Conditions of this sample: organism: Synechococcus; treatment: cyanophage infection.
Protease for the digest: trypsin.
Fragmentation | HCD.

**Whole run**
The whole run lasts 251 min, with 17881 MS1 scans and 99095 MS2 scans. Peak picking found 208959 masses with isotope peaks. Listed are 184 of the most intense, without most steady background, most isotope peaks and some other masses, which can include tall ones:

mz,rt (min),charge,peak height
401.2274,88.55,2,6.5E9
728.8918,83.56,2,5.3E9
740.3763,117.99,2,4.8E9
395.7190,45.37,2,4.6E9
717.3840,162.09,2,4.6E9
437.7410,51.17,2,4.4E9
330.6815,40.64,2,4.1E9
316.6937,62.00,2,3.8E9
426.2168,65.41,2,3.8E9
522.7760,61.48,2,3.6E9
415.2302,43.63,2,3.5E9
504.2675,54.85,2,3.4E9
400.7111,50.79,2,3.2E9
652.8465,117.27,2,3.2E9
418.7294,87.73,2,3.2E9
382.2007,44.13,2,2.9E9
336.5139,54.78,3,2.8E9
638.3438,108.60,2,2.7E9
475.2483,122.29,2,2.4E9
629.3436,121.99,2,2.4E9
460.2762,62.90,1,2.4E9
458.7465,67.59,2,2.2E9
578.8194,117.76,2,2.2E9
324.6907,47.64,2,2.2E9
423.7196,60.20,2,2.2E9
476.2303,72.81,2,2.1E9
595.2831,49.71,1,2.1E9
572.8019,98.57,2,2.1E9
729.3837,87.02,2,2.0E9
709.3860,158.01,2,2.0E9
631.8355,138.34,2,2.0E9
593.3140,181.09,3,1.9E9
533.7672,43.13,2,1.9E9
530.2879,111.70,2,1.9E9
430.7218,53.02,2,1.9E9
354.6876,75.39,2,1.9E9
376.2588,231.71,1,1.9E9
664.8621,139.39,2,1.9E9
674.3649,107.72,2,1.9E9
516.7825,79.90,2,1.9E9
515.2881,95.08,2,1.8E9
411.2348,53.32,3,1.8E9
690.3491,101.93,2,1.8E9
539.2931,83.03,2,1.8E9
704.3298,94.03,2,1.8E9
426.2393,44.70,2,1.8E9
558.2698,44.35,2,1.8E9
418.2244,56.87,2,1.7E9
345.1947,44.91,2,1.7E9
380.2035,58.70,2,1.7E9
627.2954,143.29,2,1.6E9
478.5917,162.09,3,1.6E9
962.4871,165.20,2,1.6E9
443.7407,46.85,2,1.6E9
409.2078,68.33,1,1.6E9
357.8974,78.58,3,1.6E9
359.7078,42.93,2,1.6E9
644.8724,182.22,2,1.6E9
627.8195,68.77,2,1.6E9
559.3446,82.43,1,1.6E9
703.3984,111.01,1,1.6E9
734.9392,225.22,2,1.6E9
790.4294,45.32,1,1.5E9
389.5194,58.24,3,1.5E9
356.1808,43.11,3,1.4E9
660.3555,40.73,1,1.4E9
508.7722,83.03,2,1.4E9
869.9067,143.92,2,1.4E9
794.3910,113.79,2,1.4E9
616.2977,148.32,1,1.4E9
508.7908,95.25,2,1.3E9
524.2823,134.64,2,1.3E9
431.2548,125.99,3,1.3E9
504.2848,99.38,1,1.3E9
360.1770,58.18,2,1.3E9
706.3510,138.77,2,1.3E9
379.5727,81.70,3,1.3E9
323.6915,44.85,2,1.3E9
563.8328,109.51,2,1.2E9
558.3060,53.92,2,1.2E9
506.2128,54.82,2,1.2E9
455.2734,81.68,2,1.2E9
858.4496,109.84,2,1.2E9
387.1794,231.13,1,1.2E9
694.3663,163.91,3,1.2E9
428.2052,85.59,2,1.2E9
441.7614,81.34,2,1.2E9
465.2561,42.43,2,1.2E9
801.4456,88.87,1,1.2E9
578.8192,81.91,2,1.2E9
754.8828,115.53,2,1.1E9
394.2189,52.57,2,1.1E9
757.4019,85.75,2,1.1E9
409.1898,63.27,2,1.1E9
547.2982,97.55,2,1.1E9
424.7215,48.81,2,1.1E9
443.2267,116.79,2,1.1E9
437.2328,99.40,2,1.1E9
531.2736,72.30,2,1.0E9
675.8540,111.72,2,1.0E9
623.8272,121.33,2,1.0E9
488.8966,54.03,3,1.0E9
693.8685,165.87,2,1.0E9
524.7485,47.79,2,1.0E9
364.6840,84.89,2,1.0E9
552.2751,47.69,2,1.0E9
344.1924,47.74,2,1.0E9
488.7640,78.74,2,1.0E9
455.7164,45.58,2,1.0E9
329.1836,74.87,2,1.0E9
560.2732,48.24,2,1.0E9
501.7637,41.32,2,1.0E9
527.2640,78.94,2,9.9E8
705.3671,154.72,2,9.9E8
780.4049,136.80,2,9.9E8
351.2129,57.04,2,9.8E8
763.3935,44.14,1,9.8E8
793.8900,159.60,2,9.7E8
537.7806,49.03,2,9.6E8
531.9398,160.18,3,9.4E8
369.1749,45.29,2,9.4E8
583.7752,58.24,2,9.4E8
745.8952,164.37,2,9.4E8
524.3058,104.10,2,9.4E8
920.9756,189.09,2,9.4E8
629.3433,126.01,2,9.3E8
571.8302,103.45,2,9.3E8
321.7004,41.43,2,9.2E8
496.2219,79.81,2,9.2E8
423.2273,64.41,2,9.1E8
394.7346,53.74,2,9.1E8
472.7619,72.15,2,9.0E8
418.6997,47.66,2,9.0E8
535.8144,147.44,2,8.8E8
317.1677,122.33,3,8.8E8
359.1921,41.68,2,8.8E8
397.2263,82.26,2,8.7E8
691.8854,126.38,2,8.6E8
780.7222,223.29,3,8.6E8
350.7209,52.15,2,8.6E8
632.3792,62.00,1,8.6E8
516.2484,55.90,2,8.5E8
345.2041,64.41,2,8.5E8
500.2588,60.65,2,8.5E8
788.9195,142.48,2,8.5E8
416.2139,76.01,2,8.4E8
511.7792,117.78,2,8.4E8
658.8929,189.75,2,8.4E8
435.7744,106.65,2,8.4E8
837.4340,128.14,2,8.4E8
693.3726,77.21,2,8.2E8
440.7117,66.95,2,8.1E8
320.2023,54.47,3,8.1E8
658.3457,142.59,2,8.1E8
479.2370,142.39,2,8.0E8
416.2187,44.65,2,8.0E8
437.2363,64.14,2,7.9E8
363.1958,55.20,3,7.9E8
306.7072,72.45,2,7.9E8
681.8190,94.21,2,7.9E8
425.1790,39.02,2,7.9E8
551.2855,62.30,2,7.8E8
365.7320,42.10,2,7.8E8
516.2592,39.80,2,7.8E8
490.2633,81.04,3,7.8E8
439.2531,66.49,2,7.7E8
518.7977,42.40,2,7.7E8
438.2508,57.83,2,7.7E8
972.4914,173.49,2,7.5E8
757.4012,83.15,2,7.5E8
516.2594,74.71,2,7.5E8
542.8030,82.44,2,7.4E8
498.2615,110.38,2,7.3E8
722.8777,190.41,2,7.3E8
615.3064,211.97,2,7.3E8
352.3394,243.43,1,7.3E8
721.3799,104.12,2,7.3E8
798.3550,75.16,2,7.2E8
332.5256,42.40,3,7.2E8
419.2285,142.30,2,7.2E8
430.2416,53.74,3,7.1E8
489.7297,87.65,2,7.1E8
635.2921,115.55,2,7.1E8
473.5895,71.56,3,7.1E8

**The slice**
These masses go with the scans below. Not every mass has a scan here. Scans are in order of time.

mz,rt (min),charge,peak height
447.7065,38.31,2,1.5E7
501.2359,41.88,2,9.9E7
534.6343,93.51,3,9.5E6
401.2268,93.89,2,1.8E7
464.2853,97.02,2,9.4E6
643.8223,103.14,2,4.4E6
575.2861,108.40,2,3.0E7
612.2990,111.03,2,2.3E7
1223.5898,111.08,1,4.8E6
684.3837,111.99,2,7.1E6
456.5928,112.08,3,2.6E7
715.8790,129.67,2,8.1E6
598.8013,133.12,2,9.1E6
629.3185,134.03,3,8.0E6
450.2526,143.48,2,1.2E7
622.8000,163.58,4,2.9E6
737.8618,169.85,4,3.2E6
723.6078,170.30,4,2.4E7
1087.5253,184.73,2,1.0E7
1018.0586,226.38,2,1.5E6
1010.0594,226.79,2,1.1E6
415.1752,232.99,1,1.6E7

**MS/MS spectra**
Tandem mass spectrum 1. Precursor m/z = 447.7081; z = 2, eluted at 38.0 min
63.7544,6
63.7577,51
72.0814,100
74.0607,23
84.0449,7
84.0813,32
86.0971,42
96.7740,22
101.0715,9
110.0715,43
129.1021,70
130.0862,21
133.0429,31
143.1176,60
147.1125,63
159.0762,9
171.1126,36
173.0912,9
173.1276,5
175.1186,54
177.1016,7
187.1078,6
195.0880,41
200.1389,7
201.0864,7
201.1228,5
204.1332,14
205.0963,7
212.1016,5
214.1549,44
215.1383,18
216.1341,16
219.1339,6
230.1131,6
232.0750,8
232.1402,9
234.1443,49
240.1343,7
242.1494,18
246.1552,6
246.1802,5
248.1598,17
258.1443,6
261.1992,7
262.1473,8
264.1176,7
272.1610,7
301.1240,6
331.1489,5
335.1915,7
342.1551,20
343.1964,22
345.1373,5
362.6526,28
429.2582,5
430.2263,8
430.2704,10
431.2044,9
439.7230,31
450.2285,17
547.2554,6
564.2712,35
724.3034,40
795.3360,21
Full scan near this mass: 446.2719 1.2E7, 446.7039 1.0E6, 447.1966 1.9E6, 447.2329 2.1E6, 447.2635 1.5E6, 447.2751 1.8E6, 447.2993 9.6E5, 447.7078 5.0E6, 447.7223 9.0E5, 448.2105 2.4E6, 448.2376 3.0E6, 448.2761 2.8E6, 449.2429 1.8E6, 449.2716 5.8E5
Best hit: VAC(cam)NSTSR
Confidence in the match: 99%
Assignments: y1 at 175.1186 | y2 at 262.1473 | y4 at 450.2285 | y5 at 564.2712 | y6 at 724.3034 | y6++ at 362.6526 | y7 at 795.3360 | b2 at 171.1126 | b3 at 331.1489 | y5-NH3 at 547.2554 | a2 at 143.1176 | imm. V at 72.0814 | imm. T at 74.0607 | imm. C(cam) at 133.0429

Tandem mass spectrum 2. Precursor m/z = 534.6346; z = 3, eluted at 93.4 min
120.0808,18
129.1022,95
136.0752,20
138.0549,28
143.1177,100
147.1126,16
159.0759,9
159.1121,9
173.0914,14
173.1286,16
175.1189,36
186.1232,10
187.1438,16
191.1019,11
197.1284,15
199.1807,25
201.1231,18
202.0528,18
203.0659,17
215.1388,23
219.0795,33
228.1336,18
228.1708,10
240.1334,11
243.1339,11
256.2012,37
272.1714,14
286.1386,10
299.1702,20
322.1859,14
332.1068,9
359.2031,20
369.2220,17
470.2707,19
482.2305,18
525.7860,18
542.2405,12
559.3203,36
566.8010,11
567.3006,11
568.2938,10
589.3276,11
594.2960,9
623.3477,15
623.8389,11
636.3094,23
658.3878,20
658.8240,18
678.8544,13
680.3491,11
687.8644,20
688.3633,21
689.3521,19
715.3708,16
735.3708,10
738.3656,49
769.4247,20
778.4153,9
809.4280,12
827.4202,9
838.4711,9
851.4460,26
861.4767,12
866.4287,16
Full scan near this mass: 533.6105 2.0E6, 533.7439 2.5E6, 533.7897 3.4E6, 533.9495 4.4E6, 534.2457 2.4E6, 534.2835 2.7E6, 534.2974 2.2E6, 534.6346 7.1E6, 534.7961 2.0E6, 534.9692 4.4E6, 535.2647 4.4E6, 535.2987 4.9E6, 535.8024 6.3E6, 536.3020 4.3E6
Best hit: VKELGDVSK(cam)SDLVR
Confidence in the match: 35%
Alternative assignments: anything else (prob. 65%)
Assignments: y1 at 175.1189 | y5 at 589.3276 | y7 at 861.4767 | y10++ at 566.8010 | y11++ at 623.3477 | y12++ at 687.8644 | b2 at 228.1708 | y12-H2O++ at 678.8544 | y10++ 13C at 567.3006 | y12++ 13C at 688.3633

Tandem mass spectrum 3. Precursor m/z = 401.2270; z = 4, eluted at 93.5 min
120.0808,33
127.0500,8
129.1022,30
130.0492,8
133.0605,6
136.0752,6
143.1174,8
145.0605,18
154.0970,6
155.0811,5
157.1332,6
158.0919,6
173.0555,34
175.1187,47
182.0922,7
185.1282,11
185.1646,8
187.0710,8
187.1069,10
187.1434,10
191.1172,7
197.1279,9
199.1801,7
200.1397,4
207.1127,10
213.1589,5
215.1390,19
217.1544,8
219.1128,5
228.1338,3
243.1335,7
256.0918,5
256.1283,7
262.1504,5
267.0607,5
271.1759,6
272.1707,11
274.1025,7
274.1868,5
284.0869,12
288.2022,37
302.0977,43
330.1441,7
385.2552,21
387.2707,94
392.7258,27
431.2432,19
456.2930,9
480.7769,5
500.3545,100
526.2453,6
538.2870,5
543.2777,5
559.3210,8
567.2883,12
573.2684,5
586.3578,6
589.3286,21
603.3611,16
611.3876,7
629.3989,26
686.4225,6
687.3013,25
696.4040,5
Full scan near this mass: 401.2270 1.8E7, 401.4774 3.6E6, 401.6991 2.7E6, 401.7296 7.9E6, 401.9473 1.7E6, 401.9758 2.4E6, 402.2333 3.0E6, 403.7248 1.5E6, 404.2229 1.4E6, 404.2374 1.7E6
Best hit: VKELGDVSK(cam)SDLVR
Confidence in the match: 60%
Alternative assignments: (cam)-VKELGDVSKSDLVR (prob. 5%); anything else (prob. 35%)
The fragments leave the site open.
Assignments (first sequence): y1 at 175.1187 | y2 at 274.1868 | y3 at 387.2707 | y5 at 589.3286 | y7++ at 431.2432 | y8++ at 480.7769 | y9++ at 538.2870 | y1-NH3 at 158.0919

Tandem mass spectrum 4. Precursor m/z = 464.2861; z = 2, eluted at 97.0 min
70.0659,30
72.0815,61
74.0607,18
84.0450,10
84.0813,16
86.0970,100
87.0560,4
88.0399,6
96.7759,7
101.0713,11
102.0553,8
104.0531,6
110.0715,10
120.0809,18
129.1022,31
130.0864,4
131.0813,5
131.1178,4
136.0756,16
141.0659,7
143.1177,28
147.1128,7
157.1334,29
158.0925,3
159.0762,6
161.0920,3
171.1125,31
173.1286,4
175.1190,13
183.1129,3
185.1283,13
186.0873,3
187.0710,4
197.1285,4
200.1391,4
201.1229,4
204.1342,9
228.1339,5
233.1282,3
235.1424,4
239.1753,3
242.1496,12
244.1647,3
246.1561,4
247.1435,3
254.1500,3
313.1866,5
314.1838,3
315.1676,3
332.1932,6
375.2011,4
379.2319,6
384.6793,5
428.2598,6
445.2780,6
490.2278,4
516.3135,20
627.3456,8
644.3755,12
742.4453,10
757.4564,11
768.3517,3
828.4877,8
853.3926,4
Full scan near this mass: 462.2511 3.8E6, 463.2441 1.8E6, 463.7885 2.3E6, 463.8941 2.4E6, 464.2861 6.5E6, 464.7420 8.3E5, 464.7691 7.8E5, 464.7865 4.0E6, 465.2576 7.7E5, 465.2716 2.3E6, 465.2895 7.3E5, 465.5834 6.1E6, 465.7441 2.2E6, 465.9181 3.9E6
Best hit: VALQALQGK
Confidence in the match: 99%
Assignments: y1 at 147.1128 | y2 at 204.1342 | y3 at 332.1932 | y4 at 445.2780 | y5 at 516.3135 | y6 at 644.3755 | y7 at 757.4564 | y7++ at 379.2319 | y8 at 828.4877 | b2 at 171.1125 | y1-H2O at 129.1022 | y1-NH3 at 130.0864 | y3-H2O at 314.1838 | y3-NH3 at 315.1676 | y6-NH3 at 627.3456 | a2 at 143.1177 | AL-CO internal at 157.1334 | QG-CO internal at 158.0925 | AL internal at 185.1283 | QG internal at 186.0873 | LQ internal at 242.1496 | ALQ internal at 313.1866 | imm. V at 72.0815 | imm. Q-NH3 at 84.0450 | imm. K-NH3 at 84.0813 | imm. L/I at 86.0970 | imm. Q at 101.0713

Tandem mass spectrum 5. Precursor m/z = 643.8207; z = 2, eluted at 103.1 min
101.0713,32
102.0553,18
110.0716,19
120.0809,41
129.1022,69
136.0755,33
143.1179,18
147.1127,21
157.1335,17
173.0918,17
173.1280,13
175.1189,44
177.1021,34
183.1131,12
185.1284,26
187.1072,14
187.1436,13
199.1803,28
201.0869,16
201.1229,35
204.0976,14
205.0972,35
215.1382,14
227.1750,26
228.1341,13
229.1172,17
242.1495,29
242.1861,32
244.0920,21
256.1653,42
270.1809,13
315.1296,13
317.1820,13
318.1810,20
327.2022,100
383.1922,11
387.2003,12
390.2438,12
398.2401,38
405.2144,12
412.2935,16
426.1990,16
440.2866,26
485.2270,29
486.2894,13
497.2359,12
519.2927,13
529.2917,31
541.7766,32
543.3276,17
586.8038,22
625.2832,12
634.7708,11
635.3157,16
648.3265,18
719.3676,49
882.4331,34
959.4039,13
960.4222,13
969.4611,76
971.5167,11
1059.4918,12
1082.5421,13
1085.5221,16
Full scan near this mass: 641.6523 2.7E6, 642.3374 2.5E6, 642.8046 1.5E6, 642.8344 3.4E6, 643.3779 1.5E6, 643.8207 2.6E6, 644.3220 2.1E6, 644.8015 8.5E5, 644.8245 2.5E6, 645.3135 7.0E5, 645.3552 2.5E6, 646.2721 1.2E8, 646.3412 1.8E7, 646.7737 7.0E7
Best hit: GFISYAEESRK
Confidence in the match: 99%
Assignments: y1 at 147.1127 | y3 at 390.2438 | y4 at 519.2927 | y5 at 648.3265 | y6 at 719.3676 | y7 at 882.4331 | y8 at 969.4611 | y8++ at 485.2270 | y9 at 1082.5421 | y9++ at 541.7766 | b2 at 205.0972 | b3 at 318.1810 | b4 at 405.2144 | y1-H2O at 129.1022 | b4-H2O at 387.2003 | a2 at 177.1021 | precursor-NH3++ at 635.3157 | imm. E at 102.0553 | imm. F at 120.0809 | imm. Y at 136.0755

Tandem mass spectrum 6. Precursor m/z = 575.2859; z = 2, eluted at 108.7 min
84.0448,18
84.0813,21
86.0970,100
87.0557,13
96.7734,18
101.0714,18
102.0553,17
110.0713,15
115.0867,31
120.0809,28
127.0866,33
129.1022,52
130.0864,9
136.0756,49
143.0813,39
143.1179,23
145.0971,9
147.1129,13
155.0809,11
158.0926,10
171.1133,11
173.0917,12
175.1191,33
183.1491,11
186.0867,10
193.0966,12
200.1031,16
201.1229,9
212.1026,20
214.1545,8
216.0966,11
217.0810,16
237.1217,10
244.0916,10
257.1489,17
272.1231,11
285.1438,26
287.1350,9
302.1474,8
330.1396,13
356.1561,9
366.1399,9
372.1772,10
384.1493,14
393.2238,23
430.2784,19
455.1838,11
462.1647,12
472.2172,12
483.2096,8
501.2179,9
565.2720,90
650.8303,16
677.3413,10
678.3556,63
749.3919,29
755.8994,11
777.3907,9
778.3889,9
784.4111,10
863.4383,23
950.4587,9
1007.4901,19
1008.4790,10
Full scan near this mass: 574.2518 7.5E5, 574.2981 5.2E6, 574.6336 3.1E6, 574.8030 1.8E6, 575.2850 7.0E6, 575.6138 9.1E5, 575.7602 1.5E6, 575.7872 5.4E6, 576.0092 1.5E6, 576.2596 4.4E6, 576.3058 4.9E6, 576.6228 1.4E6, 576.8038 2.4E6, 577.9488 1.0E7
Best hit: AAGSNAIGDAFR
Confidence in the match: 99%
Assignments: y1 at 175.1191 | y3 at 393.2238 | y5 at 565.2720 | y6 at 678.3556 | y7 at 749.3919 | y8 at 863.4383 | y9 at 950.4587 | y10 at 1007.4901 | b2 at 143.0813 | b3 at 200.1031 | b4 at 287.1350 | b6 at 472.2172 | y1-NH3 at 158.0926 | b5-NH3 at 384.1493 | b6-NH3 at 455.1838 | a2 at 115.0867 | IG-CO internal at 143.1179 | IG internal at 171.1133 | NA internal at 186.0867 | AGS internal at 216.0966 | GDA internal at 244.0916 | AGSN internal at 330.1396 | imm. L/I at 86.0970 | imm. N at 87.0557 | imm. F at 120.0809

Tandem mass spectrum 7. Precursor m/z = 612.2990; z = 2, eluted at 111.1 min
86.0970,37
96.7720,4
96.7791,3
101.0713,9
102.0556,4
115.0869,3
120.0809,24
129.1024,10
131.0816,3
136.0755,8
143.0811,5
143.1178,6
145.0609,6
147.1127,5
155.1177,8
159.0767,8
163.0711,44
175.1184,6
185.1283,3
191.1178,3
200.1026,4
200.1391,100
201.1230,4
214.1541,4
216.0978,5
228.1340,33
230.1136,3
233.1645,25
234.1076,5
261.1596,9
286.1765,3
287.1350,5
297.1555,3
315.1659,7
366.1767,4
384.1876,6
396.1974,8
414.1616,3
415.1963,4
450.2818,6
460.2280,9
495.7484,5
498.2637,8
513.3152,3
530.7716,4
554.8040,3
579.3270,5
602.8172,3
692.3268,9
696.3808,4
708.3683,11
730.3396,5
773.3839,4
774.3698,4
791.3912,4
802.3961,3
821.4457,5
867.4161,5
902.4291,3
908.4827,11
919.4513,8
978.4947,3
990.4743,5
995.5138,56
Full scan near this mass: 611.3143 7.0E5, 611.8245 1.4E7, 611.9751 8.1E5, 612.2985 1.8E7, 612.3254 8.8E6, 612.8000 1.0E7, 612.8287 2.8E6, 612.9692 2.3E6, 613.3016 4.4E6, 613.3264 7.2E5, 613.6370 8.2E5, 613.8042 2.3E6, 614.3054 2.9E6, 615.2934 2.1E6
Best hit: FLSNTEVQAASG
Confidence in the match: 99%
Assignments: y2 at 163.0711 | y3 at 234.1076 | b2 at 261.1596 | b6 at 692.3268 | b7 at 791.3912 | b8 at 919.4513 | y2-H2O at 145.0609 | y3-H2O at 216.0978 | y4-H2O at 287.1350 | y5-H2O at 415.1963 | b7-H2O at 773.3839 | b7-NH3 at 774.3698 | b8-NH3 at 902.4291 | a2 at 233.1645 | AAS internal at 230.1136 | LSN-H2O internal at 297.1555 | LSN internal at 315.1659 | imm. L/I at 86.0970 | imm. Q at 101.0713 | imm. E at 102.0556 | imm. F at 120.0809

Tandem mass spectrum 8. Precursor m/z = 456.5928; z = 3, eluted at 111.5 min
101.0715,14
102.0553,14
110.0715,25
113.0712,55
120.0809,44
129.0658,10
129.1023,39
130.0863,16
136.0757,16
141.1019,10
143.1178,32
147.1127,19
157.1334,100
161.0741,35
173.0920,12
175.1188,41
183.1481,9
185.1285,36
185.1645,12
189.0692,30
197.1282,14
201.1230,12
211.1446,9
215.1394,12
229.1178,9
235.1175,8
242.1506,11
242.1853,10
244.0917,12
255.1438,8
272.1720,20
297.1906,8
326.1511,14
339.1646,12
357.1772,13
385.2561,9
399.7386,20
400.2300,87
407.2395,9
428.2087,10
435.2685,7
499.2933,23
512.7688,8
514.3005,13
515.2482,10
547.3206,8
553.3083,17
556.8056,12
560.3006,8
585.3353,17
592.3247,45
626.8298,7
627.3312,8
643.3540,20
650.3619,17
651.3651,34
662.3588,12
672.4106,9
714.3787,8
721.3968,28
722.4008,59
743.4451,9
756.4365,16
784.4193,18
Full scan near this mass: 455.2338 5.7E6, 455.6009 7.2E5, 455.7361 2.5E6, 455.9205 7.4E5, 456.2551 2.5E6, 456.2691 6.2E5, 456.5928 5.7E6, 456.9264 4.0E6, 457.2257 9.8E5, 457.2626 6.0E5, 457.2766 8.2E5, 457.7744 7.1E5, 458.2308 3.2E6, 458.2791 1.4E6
Best hit: ALADAGLLKDPQR
Confidence in the match: 99%
Assignments: y1 at 175.1188 | y3 at 400.2300 | y5 at 643.3540 | y6 at 756.4365 | y7++ at 435.2685 | y9++ at 499.2933 | y10++ at 556.8056 | y11++ at 592.3247 | b2 at 185.1285 | a2 at 157.1334 | AGL internal at 242.1506 | DAG internal at 244.0917 | DAGL internal at 357.1772 | imm. Q at 101.0715

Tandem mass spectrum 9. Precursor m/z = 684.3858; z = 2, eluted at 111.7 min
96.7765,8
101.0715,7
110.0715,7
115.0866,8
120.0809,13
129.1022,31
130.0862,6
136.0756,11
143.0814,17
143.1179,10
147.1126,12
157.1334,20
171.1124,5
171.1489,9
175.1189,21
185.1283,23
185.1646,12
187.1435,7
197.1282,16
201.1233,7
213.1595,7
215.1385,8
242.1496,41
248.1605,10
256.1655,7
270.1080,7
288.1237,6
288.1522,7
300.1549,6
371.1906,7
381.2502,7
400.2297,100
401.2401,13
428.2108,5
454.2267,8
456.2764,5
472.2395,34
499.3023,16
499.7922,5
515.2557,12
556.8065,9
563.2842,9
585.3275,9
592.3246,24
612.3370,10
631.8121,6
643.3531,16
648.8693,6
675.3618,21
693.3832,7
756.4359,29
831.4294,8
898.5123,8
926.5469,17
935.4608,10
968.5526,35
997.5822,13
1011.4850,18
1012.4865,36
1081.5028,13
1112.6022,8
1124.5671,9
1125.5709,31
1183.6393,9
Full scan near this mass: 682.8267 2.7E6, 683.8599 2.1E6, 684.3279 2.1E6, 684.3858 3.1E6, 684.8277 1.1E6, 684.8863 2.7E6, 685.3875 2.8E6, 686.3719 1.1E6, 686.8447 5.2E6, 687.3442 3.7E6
The same neutral mass as scan 8, at another charge and at about the same time. Recurring here: scan 8's b2, y1, y3, y5, y6, y9++, y10++ and y11++.
Best hit: ALADAGLLKDPQR
Confidence in the match: 99%
Assignments: y1 at 175.1189 | y3 at 400.2297 | y4 at 515.2557 | y5 at 643.3531 | y6 at 756.4359 | y8 at 926.5469 | y9 at 997.5822 | y9++ at 499.3023 | y10 at 1112.6022 | y10++ at 556.8065 | y11 at 1183.6393 | y11++ at 592.3246 | y12++ at 648.8693 | b2 at 185.1283 | b3 at 256.1655 | b4 at 371.1906 | b7 at 612.3370 | b10 at 968.5526 | a2 at 157.1334 | GL-CO internal at 143.1179 | GL internal at 171.1124 | AGL internal at 242.1496 | LAD internal at 300.1549 | imm. Q at 101.0715

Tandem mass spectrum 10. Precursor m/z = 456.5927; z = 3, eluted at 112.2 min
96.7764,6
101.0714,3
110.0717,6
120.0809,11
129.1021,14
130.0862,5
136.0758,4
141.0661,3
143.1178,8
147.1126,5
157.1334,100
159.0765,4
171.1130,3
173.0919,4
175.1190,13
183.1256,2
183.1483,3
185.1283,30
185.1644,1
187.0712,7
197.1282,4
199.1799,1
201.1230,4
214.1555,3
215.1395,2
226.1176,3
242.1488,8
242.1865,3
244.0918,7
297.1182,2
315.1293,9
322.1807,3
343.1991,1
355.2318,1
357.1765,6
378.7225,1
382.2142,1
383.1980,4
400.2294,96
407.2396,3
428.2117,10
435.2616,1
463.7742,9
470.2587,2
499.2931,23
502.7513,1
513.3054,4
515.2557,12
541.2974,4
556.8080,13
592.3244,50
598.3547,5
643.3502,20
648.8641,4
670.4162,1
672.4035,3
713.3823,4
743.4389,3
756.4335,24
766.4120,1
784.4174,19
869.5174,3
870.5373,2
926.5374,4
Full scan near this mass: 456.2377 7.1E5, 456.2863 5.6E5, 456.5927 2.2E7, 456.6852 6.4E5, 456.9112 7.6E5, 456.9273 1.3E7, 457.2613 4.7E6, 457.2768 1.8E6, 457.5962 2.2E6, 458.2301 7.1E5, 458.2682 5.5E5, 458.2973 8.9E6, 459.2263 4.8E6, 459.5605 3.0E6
The same precursor as scan 8. Shared peaks include scan 8's y1, y3, y5, y6, y7++, y9++, y10++ and y11++.
Best hit: ALADAGLLKDPQR
Confidence in the match: 99%
Assignments: y1 at 175.1190 | y3 at 400.2294 | y4 at 515.2557 | y5 at 643.3502 | y5++ at 322.1807 | y6 at 756.4335 | y6++ at 378.7225 | y7 at 869.5174 | y7++ at 435.2616 | y8 at 926.5374 | y8++ at 463.7742 | y9++ at 499.2931 | y10++ at 556.8080 | y11++ at 592.3244 | y12++ at 648.8641 | b2 at 185.1283 | y3-NH3 at 383.1980 | a2 at 157.1334 | GL-CO internal at 143.1178 | AD-CO internal at 159.0765 | GL internal at 171.1130 | AD internal at 187.0712 | PQ internal at 226.1176 | AGL internal at 242.1488 | LK internal at 242.1865 | DAG internal at 244.0918 | ADAG internal at 315.1293 | AGLL internal at 355.2318 | DAGL internal at 357.1765 | imm. Q at 101.0714

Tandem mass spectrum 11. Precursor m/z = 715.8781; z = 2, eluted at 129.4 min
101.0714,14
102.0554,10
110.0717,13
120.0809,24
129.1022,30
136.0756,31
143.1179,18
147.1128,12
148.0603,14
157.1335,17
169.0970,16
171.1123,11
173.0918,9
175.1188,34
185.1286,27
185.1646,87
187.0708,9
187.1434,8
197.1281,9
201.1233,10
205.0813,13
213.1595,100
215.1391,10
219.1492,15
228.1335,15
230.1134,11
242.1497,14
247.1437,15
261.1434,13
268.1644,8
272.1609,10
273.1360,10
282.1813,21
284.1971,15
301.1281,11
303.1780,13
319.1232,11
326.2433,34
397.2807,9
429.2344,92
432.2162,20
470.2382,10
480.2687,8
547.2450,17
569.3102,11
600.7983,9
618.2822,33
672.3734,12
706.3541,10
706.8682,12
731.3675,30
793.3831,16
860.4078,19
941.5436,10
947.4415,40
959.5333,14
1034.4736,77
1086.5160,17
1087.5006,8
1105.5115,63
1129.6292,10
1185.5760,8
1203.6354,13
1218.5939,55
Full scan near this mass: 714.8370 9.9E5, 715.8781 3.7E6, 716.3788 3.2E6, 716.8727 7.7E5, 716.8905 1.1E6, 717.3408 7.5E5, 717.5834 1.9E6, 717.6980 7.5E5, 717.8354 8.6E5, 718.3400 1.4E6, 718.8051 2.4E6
Best hit: LVLASSELADEGAR
Confidence in the match: 99%
Assignments: y1 at 175.1188 | y3 at 303.1780 | y4 at 432.2162 | y5 at 547.2450 | y6 at 618.2822 | y7 at 731.3675 | y8 at 860.4078 | y9 at 947.4415 | y10 at 1034.4736 | y11 at 1105.5115 | y12 at 1218.5939 | b2 at 213.1595 | b3 at 326.2433 | b4 at 397.2807 | y11-H2O at 1087.5006 | y12-H2O++ at 600.7983 | a2 at 185.1646 | precursor-H2O++ at 706.8682 | LA-CO internal at 157.1335 | LA internal at 185.1286 | AD internal at 187.0708 | LAS internal at 272.1609 | VLA internal at 284.1971 | imm. E at 102.0554

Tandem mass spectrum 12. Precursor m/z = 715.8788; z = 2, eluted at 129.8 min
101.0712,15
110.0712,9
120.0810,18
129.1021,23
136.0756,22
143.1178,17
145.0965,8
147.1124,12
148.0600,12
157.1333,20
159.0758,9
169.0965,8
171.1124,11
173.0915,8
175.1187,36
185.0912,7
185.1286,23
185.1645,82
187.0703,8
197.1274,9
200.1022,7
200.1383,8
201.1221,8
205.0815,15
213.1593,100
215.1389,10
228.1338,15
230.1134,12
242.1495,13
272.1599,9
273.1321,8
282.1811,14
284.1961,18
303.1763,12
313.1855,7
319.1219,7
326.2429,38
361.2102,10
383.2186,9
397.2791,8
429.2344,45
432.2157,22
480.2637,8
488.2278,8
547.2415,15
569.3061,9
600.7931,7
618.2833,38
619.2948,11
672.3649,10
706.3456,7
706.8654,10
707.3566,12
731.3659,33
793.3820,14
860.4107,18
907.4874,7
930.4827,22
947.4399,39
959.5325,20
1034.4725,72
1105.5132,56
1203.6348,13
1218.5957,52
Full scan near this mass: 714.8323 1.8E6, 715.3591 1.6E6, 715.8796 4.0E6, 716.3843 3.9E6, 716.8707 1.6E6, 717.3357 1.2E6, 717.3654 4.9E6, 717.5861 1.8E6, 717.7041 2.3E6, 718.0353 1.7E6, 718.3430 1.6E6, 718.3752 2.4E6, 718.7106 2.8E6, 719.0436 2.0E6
The same precursor as scan 11 and at about the same time. Shared peaks include that scan's y5, y6, y7, y8, y9, y10, y11 and y12.
Best hit: LVLASSELADEGAR
Confidence in the match: 99%
Assignments: y1 at 175.1187 | y3 at 303.1763 | y4 at 432.2157 | y5 at 547.2415 | y6 at 618.2833 | y7 at 731.3659 | y8 at 860.4107 | y9 at 947.4399 | y10 at 1034.4725 | y11 at 1105.5132 | y12 at 1218.5957 | b2 at 213.1593 | b3 at 326.2429 | b4 at 397.2791 | y12-H2O++ at 600.7931 | a2 at 185.1645 | precursor-H2O++ at 706.8654 | precursor-NH3++ at 707.3566 | LA-CO internal at 157.1333 | AS internal at 159.0758 | LA internal at 185.1286 | AD internal at 187.0703 | LAS internal at 272.1599 | VLA internal at 284.1961

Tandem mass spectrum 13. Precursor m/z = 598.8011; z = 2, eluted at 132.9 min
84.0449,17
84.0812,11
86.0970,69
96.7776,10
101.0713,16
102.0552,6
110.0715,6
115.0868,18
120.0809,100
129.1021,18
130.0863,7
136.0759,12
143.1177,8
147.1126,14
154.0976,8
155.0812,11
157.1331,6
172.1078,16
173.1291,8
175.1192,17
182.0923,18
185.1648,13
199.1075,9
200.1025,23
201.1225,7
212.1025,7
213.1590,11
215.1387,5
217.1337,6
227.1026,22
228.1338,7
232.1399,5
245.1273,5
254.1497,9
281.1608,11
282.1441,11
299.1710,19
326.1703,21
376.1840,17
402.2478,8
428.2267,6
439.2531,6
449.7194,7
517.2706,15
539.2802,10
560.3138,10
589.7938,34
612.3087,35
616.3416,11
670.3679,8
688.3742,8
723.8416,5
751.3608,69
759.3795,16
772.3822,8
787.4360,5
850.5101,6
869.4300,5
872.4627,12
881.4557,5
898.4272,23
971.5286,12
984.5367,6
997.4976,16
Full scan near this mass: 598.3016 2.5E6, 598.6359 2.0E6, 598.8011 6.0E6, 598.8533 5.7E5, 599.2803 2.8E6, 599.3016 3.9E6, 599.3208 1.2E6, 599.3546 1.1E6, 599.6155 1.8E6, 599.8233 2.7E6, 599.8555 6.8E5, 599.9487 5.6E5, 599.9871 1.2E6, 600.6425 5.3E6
Best hit: QAVFPDSSAFK
Confidence in the match: 99%
Assignments: y1 at 147.1126 | y5 at 539.2802 | y7 at 751.3608 | y7++ at 376.1840 | y8 at 898.4272 | y8++ at 449.7194 | y9 at 997.4976 | b2 at 200.1025 | b3 at 299.1710 | y1-H2O at 129.1021 | y1-NH3 at 130.0863 | b2-H2O at 182.0923 | b3-H2O at 281.1608 | b3-NH3 at 282.1441 | b4-H2O at 428.2267 | a1 at 101.0713 | a2 at 172.1078 | precursor-H2O++ at 589.7938 | FP-CO internal at 217.1337 | FP internal at 245.1273 | imm. Q-NH3 at 84.0449 | imm. K-NH3 at 84.0812 | imm. F at 120.0809

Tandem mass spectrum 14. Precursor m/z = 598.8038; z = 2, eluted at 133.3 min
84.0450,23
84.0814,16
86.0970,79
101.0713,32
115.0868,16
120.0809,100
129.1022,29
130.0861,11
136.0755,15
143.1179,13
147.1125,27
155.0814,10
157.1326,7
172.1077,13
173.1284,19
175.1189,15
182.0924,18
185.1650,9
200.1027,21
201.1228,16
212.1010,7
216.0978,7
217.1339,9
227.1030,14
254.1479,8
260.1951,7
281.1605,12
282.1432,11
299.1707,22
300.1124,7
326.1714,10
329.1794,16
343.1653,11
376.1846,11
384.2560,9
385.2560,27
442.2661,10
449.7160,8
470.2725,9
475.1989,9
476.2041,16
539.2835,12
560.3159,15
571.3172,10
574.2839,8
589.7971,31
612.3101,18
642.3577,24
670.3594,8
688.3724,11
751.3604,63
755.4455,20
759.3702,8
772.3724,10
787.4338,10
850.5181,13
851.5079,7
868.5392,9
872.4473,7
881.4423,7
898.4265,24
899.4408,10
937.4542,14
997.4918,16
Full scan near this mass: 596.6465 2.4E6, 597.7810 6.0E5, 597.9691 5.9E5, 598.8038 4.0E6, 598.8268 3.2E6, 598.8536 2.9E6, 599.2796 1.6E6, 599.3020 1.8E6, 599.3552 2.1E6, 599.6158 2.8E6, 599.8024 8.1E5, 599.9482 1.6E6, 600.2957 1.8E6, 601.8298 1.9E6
The same precursor as scan 13 and at about the same time. Recurring here: that scan's b3, y1, y5, y7, y7++, y8, y8++ and y9.
Best hit: QAVFPDSSAFK
Confidence in the match: 99%
Assignments: y1 at 147.1125 | y5 at 539.2835 | y7 at 751.3604 | y7++ at 376.1846 | y8 at 898.4265 | y8++ at 449.7160 | y9 at 997.4918 | b2 at 200.1027 | b3 at 299.1707 | y1-H2O at 129.1022 | y1-NH3 at 130.0861 | b2-H2O at 182.0924 | b3-H2O at 281.1605 | b3-NH3 at 282.1432 | a1 at 101.0713 | a2 at 172.1077 | precursor-H2O++ at 589.7971 | imm. Q-NH3 at 84.0450 | imm. K-NH3 at 84.0814 | imm. F at 120.0809

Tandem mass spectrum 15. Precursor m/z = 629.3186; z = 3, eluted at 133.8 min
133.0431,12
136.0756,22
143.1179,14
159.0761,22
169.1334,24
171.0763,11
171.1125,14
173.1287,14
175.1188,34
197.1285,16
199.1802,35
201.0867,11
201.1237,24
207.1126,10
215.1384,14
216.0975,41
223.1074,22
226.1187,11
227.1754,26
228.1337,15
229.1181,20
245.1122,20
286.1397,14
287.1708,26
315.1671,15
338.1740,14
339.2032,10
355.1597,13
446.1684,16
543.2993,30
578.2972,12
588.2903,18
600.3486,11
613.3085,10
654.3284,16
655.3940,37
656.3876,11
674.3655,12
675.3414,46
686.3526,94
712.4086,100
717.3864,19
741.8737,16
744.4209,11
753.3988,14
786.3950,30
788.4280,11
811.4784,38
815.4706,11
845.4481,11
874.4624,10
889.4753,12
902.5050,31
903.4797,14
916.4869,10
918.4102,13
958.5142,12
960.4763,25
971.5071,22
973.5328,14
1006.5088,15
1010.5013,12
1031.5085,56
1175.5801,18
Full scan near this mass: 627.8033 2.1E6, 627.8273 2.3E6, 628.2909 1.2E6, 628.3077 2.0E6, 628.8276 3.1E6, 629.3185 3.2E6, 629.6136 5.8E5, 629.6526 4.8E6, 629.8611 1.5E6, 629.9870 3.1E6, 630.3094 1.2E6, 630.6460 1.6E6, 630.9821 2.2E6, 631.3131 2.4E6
Best hit: TGGVAEPVGSDELNAWKR
Confidence in the match: 99%
Assignments: y1 at 175.1188 | y5 at 674.3655 | y7 at 916.4869 | y8 at 1031.5085 | y10 at 1175.5801 | y10++ at 588.2903 | y12++ at 686.3526 | y14++ at 786.3950 | b2 at 159.0761 | b3 at 216.0975 | b4 at 315.1671 | y4-NH3 at 543.2993 | y13-H2O++ at 741.8737 | a4 at 287.1708 | GVA internal at 228.1337

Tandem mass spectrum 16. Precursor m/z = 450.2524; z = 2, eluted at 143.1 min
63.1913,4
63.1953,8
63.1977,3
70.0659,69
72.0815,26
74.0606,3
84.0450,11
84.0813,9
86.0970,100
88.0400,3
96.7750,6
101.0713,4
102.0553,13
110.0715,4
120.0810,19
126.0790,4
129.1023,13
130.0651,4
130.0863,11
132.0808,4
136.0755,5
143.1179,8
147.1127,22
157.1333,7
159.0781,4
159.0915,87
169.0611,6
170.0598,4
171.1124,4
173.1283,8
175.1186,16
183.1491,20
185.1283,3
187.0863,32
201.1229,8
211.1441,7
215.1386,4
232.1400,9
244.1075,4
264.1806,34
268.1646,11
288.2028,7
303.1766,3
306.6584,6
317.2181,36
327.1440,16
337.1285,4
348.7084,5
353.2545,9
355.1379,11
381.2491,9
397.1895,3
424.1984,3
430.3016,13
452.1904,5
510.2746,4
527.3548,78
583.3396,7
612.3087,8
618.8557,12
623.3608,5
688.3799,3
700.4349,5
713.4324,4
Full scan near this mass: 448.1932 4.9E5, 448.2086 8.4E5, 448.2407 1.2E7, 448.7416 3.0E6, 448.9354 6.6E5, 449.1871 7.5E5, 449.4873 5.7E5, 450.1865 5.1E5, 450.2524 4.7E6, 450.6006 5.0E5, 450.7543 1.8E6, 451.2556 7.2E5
Best hit: EGWPIGIK
Confidence in the match: 99%
Assignments: y1 at 147.1127 | y3 at 317.2181 | y4 at 430.3016 | y5 at 527.3548 | y5++ at 264.1806 | y6 at 713.4324 | y1-H2O at 129.1023 | y1-NH3 at 130.0863 | y6-NH3++ at 348.7084 | b2-H2O at 169.0611 | b3-H2O at 355.1379 | b4-H2O at 452.1904 | a1 at 102.0553 | a2 at 159.0781 | IG-CO internal at 143.1179 | IG internal at 171.1124 | PI-CO internal at 183.1491 | PI internal at 211.1441 | GW internal at 244.1075 | PIG internal at 268.1646 | PIGI internal at 381.2491 | imm. P at 70.0659 | imm. E-H2O at 84.0450 | imm. K-NH3 at 84.0813 | imm. L/I at 86.0970 | imm. W at 159.0915

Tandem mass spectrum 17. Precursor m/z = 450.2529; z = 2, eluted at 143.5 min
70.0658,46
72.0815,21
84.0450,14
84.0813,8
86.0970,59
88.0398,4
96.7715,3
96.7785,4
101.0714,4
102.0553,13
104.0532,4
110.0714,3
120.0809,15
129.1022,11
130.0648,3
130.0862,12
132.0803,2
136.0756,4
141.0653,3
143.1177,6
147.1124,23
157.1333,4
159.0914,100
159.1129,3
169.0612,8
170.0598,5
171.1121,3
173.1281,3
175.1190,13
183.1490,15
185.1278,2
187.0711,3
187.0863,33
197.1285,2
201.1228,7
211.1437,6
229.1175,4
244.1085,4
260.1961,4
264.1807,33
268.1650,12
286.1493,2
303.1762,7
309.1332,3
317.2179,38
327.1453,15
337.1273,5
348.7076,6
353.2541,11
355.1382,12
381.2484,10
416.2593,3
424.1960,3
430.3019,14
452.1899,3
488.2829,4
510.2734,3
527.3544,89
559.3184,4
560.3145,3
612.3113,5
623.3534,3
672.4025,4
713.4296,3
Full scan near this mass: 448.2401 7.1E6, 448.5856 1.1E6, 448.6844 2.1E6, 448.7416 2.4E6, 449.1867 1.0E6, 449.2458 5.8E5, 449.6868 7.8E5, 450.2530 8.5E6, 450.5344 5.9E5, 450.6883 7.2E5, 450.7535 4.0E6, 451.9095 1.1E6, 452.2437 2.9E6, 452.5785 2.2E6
The same precursor as scan 16 and at about the same time. The peaks in common include that scan's y1, y3, y4, y5, y5++ and y6.
Best hit: EGWPIGIK
Confidence in the match: 99%
Assignments: y1 at 147.1124 | y2 at 260.1961 | y3 at 317.2179 | y4 at 430.3019 | y5 at 527.3544 | y5++ at 264.1807 | y6 at 713.4296 | b2 at 187.0711 | y1-H2O at 129.1022 | y1-NH3 at 130.0862 | y6-NH3++ at 348.7076 | b2-H2O at 169.0612 | b3-H2O at 355.1382 | b4-H2O at 452.1899 | a1 at 102.0553 | IG-CO internal at 143.1177 | IG internal at 171.1121 | PI-CO internal at 183.1490 | PI internal at 211.1437 | GW internal at 244.1085 | PIG internal at 268.1650 | PIGI internal at 381.2484 | imm. P at 70.0658 | imm. E-H2O at 84.0450 | imm. K-NH3 at 84.0813 | imm. L/I at 86.0970 | imm. W at 159.0914

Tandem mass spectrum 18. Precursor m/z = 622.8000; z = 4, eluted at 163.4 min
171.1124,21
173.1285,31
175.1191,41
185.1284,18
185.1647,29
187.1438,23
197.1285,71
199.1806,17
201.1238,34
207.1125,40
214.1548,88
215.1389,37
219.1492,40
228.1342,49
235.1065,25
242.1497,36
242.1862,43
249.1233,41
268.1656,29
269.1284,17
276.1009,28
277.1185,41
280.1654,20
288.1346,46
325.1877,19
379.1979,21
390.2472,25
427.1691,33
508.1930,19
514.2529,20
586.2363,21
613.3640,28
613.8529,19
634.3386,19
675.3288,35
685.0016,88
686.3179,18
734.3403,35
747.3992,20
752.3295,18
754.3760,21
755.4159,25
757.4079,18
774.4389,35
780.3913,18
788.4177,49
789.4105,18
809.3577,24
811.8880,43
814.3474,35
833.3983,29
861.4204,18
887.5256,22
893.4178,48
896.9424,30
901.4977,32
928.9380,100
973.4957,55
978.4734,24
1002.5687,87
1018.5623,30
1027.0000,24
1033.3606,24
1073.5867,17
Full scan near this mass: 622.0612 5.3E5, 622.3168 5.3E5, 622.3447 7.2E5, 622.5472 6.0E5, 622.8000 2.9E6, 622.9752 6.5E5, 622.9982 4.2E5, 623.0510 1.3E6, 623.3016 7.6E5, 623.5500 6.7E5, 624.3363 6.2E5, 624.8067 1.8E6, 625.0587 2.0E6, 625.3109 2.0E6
Best hit: ASFEPVAYDAAKVDEM(ox)LEDSRK picked at isotope +1
Confidence in the match: 90%
Assignments: y3 at 390.2472 | y6 at 747.3992 | y13++ at 754.3760 | y14++ at 811.8880 | y15++ at 893.4178 | y16++ at 928.9380 | y17++ at 978.4734 | y18++ at 1027.0000 | y18+++ at 685.0016 | y15-CH4SO++ at 861.4204 | y16-CH4SO++ at 896.9424 | b3-H2O at 288.1346 | PVA internal at 268.1656

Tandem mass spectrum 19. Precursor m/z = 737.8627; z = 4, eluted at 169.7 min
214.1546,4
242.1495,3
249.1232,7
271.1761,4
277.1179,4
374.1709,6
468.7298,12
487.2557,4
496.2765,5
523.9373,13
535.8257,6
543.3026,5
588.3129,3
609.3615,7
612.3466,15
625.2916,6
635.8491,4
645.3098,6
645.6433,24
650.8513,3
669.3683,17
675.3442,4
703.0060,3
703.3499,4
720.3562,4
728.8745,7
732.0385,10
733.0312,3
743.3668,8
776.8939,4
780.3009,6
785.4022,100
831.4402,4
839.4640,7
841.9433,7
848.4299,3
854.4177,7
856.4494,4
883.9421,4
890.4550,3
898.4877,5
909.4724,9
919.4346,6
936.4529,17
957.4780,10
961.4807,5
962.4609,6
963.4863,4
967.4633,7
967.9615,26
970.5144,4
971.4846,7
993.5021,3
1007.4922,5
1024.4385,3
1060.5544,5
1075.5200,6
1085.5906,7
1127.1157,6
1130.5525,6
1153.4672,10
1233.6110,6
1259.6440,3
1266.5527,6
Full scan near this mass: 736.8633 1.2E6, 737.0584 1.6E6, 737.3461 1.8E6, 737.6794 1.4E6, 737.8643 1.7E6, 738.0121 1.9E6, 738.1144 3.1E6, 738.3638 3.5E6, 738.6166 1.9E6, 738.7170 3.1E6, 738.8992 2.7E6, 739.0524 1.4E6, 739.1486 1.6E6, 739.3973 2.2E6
Best hit: FSEESEAPFELIPGDDDARK(cam)EQIIR
Confidence in the match: 25%
Alternative assignments: FSEESEAPFELIPGDDDARKE(cam)QIIR (prob. 10%); anything else (prob. 65%)
The fragments leave the site open.
Assignments (first sequence): y8++ at 535.8257 | y10++ at 650.8513 | y13++ at 785.4022 | y13+++ at 523.9373 | y14++ at 841.9433 | y15++ at 898.4877 | b7 at 780.3009 | b10 at 1153.4672 | b11 at 1266.5527 | y2-NH3 at 271.1761 | y13-NH3++ at 776.8939 | PFE internal at 374.1709 | PFEL internal at 487.2557

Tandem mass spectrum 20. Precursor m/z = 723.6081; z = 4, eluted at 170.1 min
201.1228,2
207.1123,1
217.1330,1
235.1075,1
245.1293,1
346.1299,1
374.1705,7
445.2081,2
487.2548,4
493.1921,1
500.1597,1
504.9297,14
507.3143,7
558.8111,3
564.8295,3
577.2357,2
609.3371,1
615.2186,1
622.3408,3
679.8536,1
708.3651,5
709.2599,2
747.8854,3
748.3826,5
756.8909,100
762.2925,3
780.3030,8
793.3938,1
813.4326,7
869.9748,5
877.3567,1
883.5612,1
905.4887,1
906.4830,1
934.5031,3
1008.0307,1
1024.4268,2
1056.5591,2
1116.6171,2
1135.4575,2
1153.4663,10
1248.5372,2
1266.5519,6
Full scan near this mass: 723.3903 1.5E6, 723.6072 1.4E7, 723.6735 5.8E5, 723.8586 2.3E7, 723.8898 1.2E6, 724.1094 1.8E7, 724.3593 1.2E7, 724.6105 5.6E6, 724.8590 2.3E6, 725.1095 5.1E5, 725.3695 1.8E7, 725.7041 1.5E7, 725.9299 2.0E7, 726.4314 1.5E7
Best hit: FSEESEAPFELIPGDDDARKEQIIR
Confidence in the match: 99%
Assignments: y8++ at 507.3143 | y9++ at 564.8295 | y10++ at 622.3408 | y11++ at 679.8536 | y12++ at 708.3651 | y13++ at 756.8909 | y13+++ at 504.9297 | y14++ at 813.4326 | y15++ at 869.9748 | y16++ at 934.5031 | y17++ at 1008.0307 | y18++ at 1056.5591 | b2 at 235.1075 | b4 at 493.1921 | b6 at 709.2599 | b7 at 780.3030 | b8 at 877.3567 | b9 at 1024.4268 | b10 at 1153.4663 | b11 at 1266.5519 | y13-H2O++ at 747.8854 | y13-NH3++ at 748.3826 | b7-H2O at 762.2925 | b10-H2O at 1135.4575 | b11-H2O at 1248.5372 | a2 at 207.1123 | PF-CO internal at 217.1330 | PF internal at 245.1293 | PFE internal at 374.1705 | EAPF internal at 445.2081 | PFEL internal at 487.2548 | PGDDD internal at 500.1597

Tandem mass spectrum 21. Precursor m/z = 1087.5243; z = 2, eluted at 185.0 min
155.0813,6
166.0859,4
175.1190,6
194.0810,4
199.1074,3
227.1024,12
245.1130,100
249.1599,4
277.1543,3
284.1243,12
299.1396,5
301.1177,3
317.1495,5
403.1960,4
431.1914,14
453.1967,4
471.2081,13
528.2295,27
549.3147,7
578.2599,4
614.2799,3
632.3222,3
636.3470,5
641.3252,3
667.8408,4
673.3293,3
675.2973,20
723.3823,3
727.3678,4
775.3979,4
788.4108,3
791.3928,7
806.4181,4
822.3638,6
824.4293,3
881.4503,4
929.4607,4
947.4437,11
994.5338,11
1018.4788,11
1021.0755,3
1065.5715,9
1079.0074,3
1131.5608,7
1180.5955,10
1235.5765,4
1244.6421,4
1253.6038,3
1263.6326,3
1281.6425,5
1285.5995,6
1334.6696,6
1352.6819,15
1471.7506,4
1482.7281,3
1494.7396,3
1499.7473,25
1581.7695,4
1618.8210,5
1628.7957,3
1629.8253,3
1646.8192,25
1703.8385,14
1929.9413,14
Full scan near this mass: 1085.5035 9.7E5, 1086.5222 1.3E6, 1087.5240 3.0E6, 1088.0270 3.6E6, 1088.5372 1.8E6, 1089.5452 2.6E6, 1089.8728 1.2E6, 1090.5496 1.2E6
Best hit: ALNHLSSTGLADTAFFGPEPE
Confidence in the match: 99%
Assignments: y2 at 245.1130 | y4 at 471.2081 | y5 at 528.2295 | y6 at 675.2973 | y7 at 822.3638 | b5 at 549.3147 | b6 at 636.3470 | b7 at 723.3823 | b8 at 824.4293 | b9 at 881.4503 | b10 at 994.5338 | b11 at 1065.5715 | b12 at 1180.5955 | b13 at 1281.6425 | b13++ at 641.3252 | b14 at 1352.6819 | b15 at 1499.7473 | b16 at 1646.8192 | b17 at 1703.8385 | b19 at 1929.9413 | y2-H2O at 227.1024 | y4-H2O at 453.1967 | b8-H2O at 806.4181 | b13-H2O at 1263.6326 | b13-H2O++ at 632.3222 | b14-H2O at 1334.6696 | b14-H2O++ at 667.8408 | b15-NH3 at 1482.7281 | b16-H2O at 1628.7957 | a15 at 1471.7506 | a16 at 1618.8210 | precursor-NH3++ at 1079.0074 | GP internal at 155.0813 | GPE internal at 284.1243 | FGPE internal at 431.1914

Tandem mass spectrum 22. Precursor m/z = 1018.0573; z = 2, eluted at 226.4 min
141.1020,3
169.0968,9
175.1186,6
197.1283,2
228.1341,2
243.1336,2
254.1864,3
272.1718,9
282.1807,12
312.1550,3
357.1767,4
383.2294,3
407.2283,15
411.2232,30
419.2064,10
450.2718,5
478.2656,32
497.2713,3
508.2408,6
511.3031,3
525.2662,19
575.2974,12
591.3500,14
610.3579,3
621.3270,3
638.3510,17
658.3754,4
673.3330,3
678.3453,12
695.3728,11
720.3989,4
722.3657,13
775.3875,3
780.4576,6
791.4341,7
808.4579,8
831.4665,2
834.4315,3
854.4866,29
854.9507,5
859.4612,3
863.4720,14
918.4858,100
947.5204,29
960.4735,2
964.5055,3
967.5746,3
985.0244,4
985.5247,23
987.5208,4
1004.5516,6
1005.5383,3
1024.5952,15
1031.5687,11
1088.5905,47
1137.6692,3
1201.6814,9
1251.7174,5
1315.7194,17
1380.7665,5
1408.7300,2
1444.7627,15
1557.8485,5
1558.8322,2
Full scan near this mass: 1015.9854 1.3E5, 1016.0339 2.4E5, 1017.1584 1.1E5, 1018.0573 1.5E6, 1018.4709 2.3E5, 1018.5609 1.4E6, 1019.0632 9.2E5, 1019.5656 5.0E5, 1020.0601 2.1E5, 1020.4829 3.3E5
Best hit: (pyro)-QVVPALENLGLPVFGVM(ox)PR
Confidence in the match: 99%
Assignments: y1 at 175.1186 | y2 at 272.1718 | y3 at 419.2064 | y5 at 575.2974 | y6 at 722.3657 | y8 at 918.4858 | y9 at 1031.5687 | y10 at 1088.5905 | y11 at 1201.6814 | y12 at 1315.7194 | y13 at 1444.7627 | y14 at 1557.8485 | y16++ at 863.4720 | b4 at 407.2283 | b5 at 478.2656 | b6 at 591.3500 | b7 at 720.3989 | b8 at 834.4315 | b9 at 947.5204 | b10 at 1004.5516 | y8-CH4SO at 854.4866 | y9-CH4SO at 967.5746 | y10-CH4SO at 1024.5952 | y12-CH4SO at 1251.7174 | y13-CH4SO at 1380.7665 | y16-CH4SO++ at 831.4665 | y16-NH3++ at 854.9507 | b10-NH3 at 987.5208 | a3 at 282.1807 | a5 at 450.2718 | PA-CO internal at 141.1020 | PA internal at 169.0968 | VP internal at 197.1283 | NL internal at 228.1341 | LE internal at 243.1336 | LEN internal at 357.1767 | PALE internal at 411.2232 | PALEN internal at 525.2662 | PALENL internal at 638.3510

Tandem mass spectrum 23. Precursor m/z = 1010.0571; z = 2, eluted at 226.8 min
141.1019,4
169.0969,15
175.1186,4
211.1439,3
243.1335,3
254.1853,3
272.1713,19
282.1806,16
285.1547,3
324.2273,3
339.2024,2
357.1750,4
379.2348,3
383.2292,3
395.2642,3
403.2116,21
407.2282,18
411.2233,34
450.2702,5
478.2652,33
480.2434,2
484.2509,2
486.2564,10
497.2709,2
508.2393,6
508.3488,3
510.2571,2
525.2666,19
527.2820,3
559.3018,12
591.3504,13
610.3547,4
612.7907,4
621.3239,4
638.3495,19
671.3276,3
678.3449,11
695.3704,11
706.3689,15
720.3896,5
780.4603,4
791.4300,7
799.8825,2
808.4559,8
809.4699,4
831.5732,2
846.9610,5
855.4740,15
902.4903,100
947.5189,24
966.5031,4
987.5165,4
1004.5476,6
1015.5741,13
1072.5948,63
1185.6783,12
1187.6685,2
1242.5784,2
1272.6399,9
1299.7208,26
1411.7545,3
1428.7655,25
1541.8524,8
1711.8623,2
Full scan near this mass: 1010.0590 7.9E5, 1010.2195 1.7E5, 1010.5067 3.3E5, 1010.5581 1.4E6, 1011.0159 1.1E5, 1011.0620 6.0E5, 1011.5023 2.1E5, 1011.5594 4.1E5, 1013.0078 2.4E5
Against scan 22, this peptide measures about 16.00 Da lighter. Shared peaks include that scan's b4, b5, b6, b7, b9, b10, y1 and y2. Shifted by that mass: scan 22's y3 to 403.2116, y5 to 559.3018, y6 to 706.3689, y8 to 902.4903, y9 to 1015.5741.
Best hit: (pyro)-QVVPALENLGLPVFGVMPR
Confidence in the match: 99%
Assignments: y1 at 175.1186 | y2 at 272.1713 | y3 at 403.2116 | y5 at 559.3018 | y6 at 706.3689 | y8 at 902.4903 | y9 at 1015.5741 | y10 at 1072.5948 | y11 at 1185.6783 | y12 at 1299.7208 | y13 at 1428.7655 | y14 at 1541.8524 | y16++ at 855.4740 | b4 at 407.2282 | b5 at 478.2652 | b6 at 591.3504 | b7 at 720.3896 | b9 at 947.5189 | b10 at 1004.5476 | y16-NH3++ at 846.9610 | b10-NH3 at 987.5165 | a3 at 282.1806 | a4 at 379.2348 | a5 at 450.2702 | PA-CO internal at 141.1019 | PA internal at 169.0969 | LP internal at 211.1439 | LE internal at 243.1335 | NLG internal at 285.1547 | LEN internal at 357.1750 | PALE internal at 411.2233 | PALEN internal at 525.2666 | PALENL internal at 638.3495

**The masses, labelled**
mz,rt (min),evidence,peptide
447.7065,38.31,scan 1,VAC(cam)NSTSR
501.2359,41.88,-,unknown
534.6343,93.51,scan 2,VKELGDVSK(cam)SDLVR (only a guess)
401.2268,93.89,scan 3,VKELGDVSK(cam)SDLVR (uncertain)
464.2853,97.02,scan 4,VALQALQGK
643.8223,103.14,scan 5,GFISYAEESRK
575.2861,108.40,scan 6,AAGSNAIGDAFR
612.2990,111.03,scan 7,FLSNTEVQAASG
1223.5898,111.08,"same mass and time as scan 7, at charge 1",FLSNTEVQAASG
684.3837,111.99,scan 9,ALADAGLLKDPQR
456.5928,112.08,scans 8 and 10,ALADAGLLKDPQR
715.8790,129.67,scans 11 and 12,LVLASSELADEGAR
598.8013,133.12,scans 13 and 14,QAVFPDSSAFK
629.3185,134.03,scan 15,TGGVAEPVGSDELNAWKR
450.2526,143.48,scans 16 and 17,EGWPIGIK
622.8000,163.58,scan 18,ASFEPVAYDAAKVDEM(ox)LEDSRK picked at isotope +1
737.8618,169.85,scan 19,FSEESEAPFELIPGDDDARK(cam)EQIIR (only a guess)
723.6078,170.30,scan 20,FSEESEAPFELIPGDDDARKEQIIR
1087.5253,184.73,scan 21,ALNHLSSTGLADTAFFGPEPE
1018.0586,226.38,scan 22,(pyro)-QVVPALENLGLPVFGVM(ox)PR
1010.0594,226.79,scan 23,(pyro)-QVVPALENLGLPVFGVMPR
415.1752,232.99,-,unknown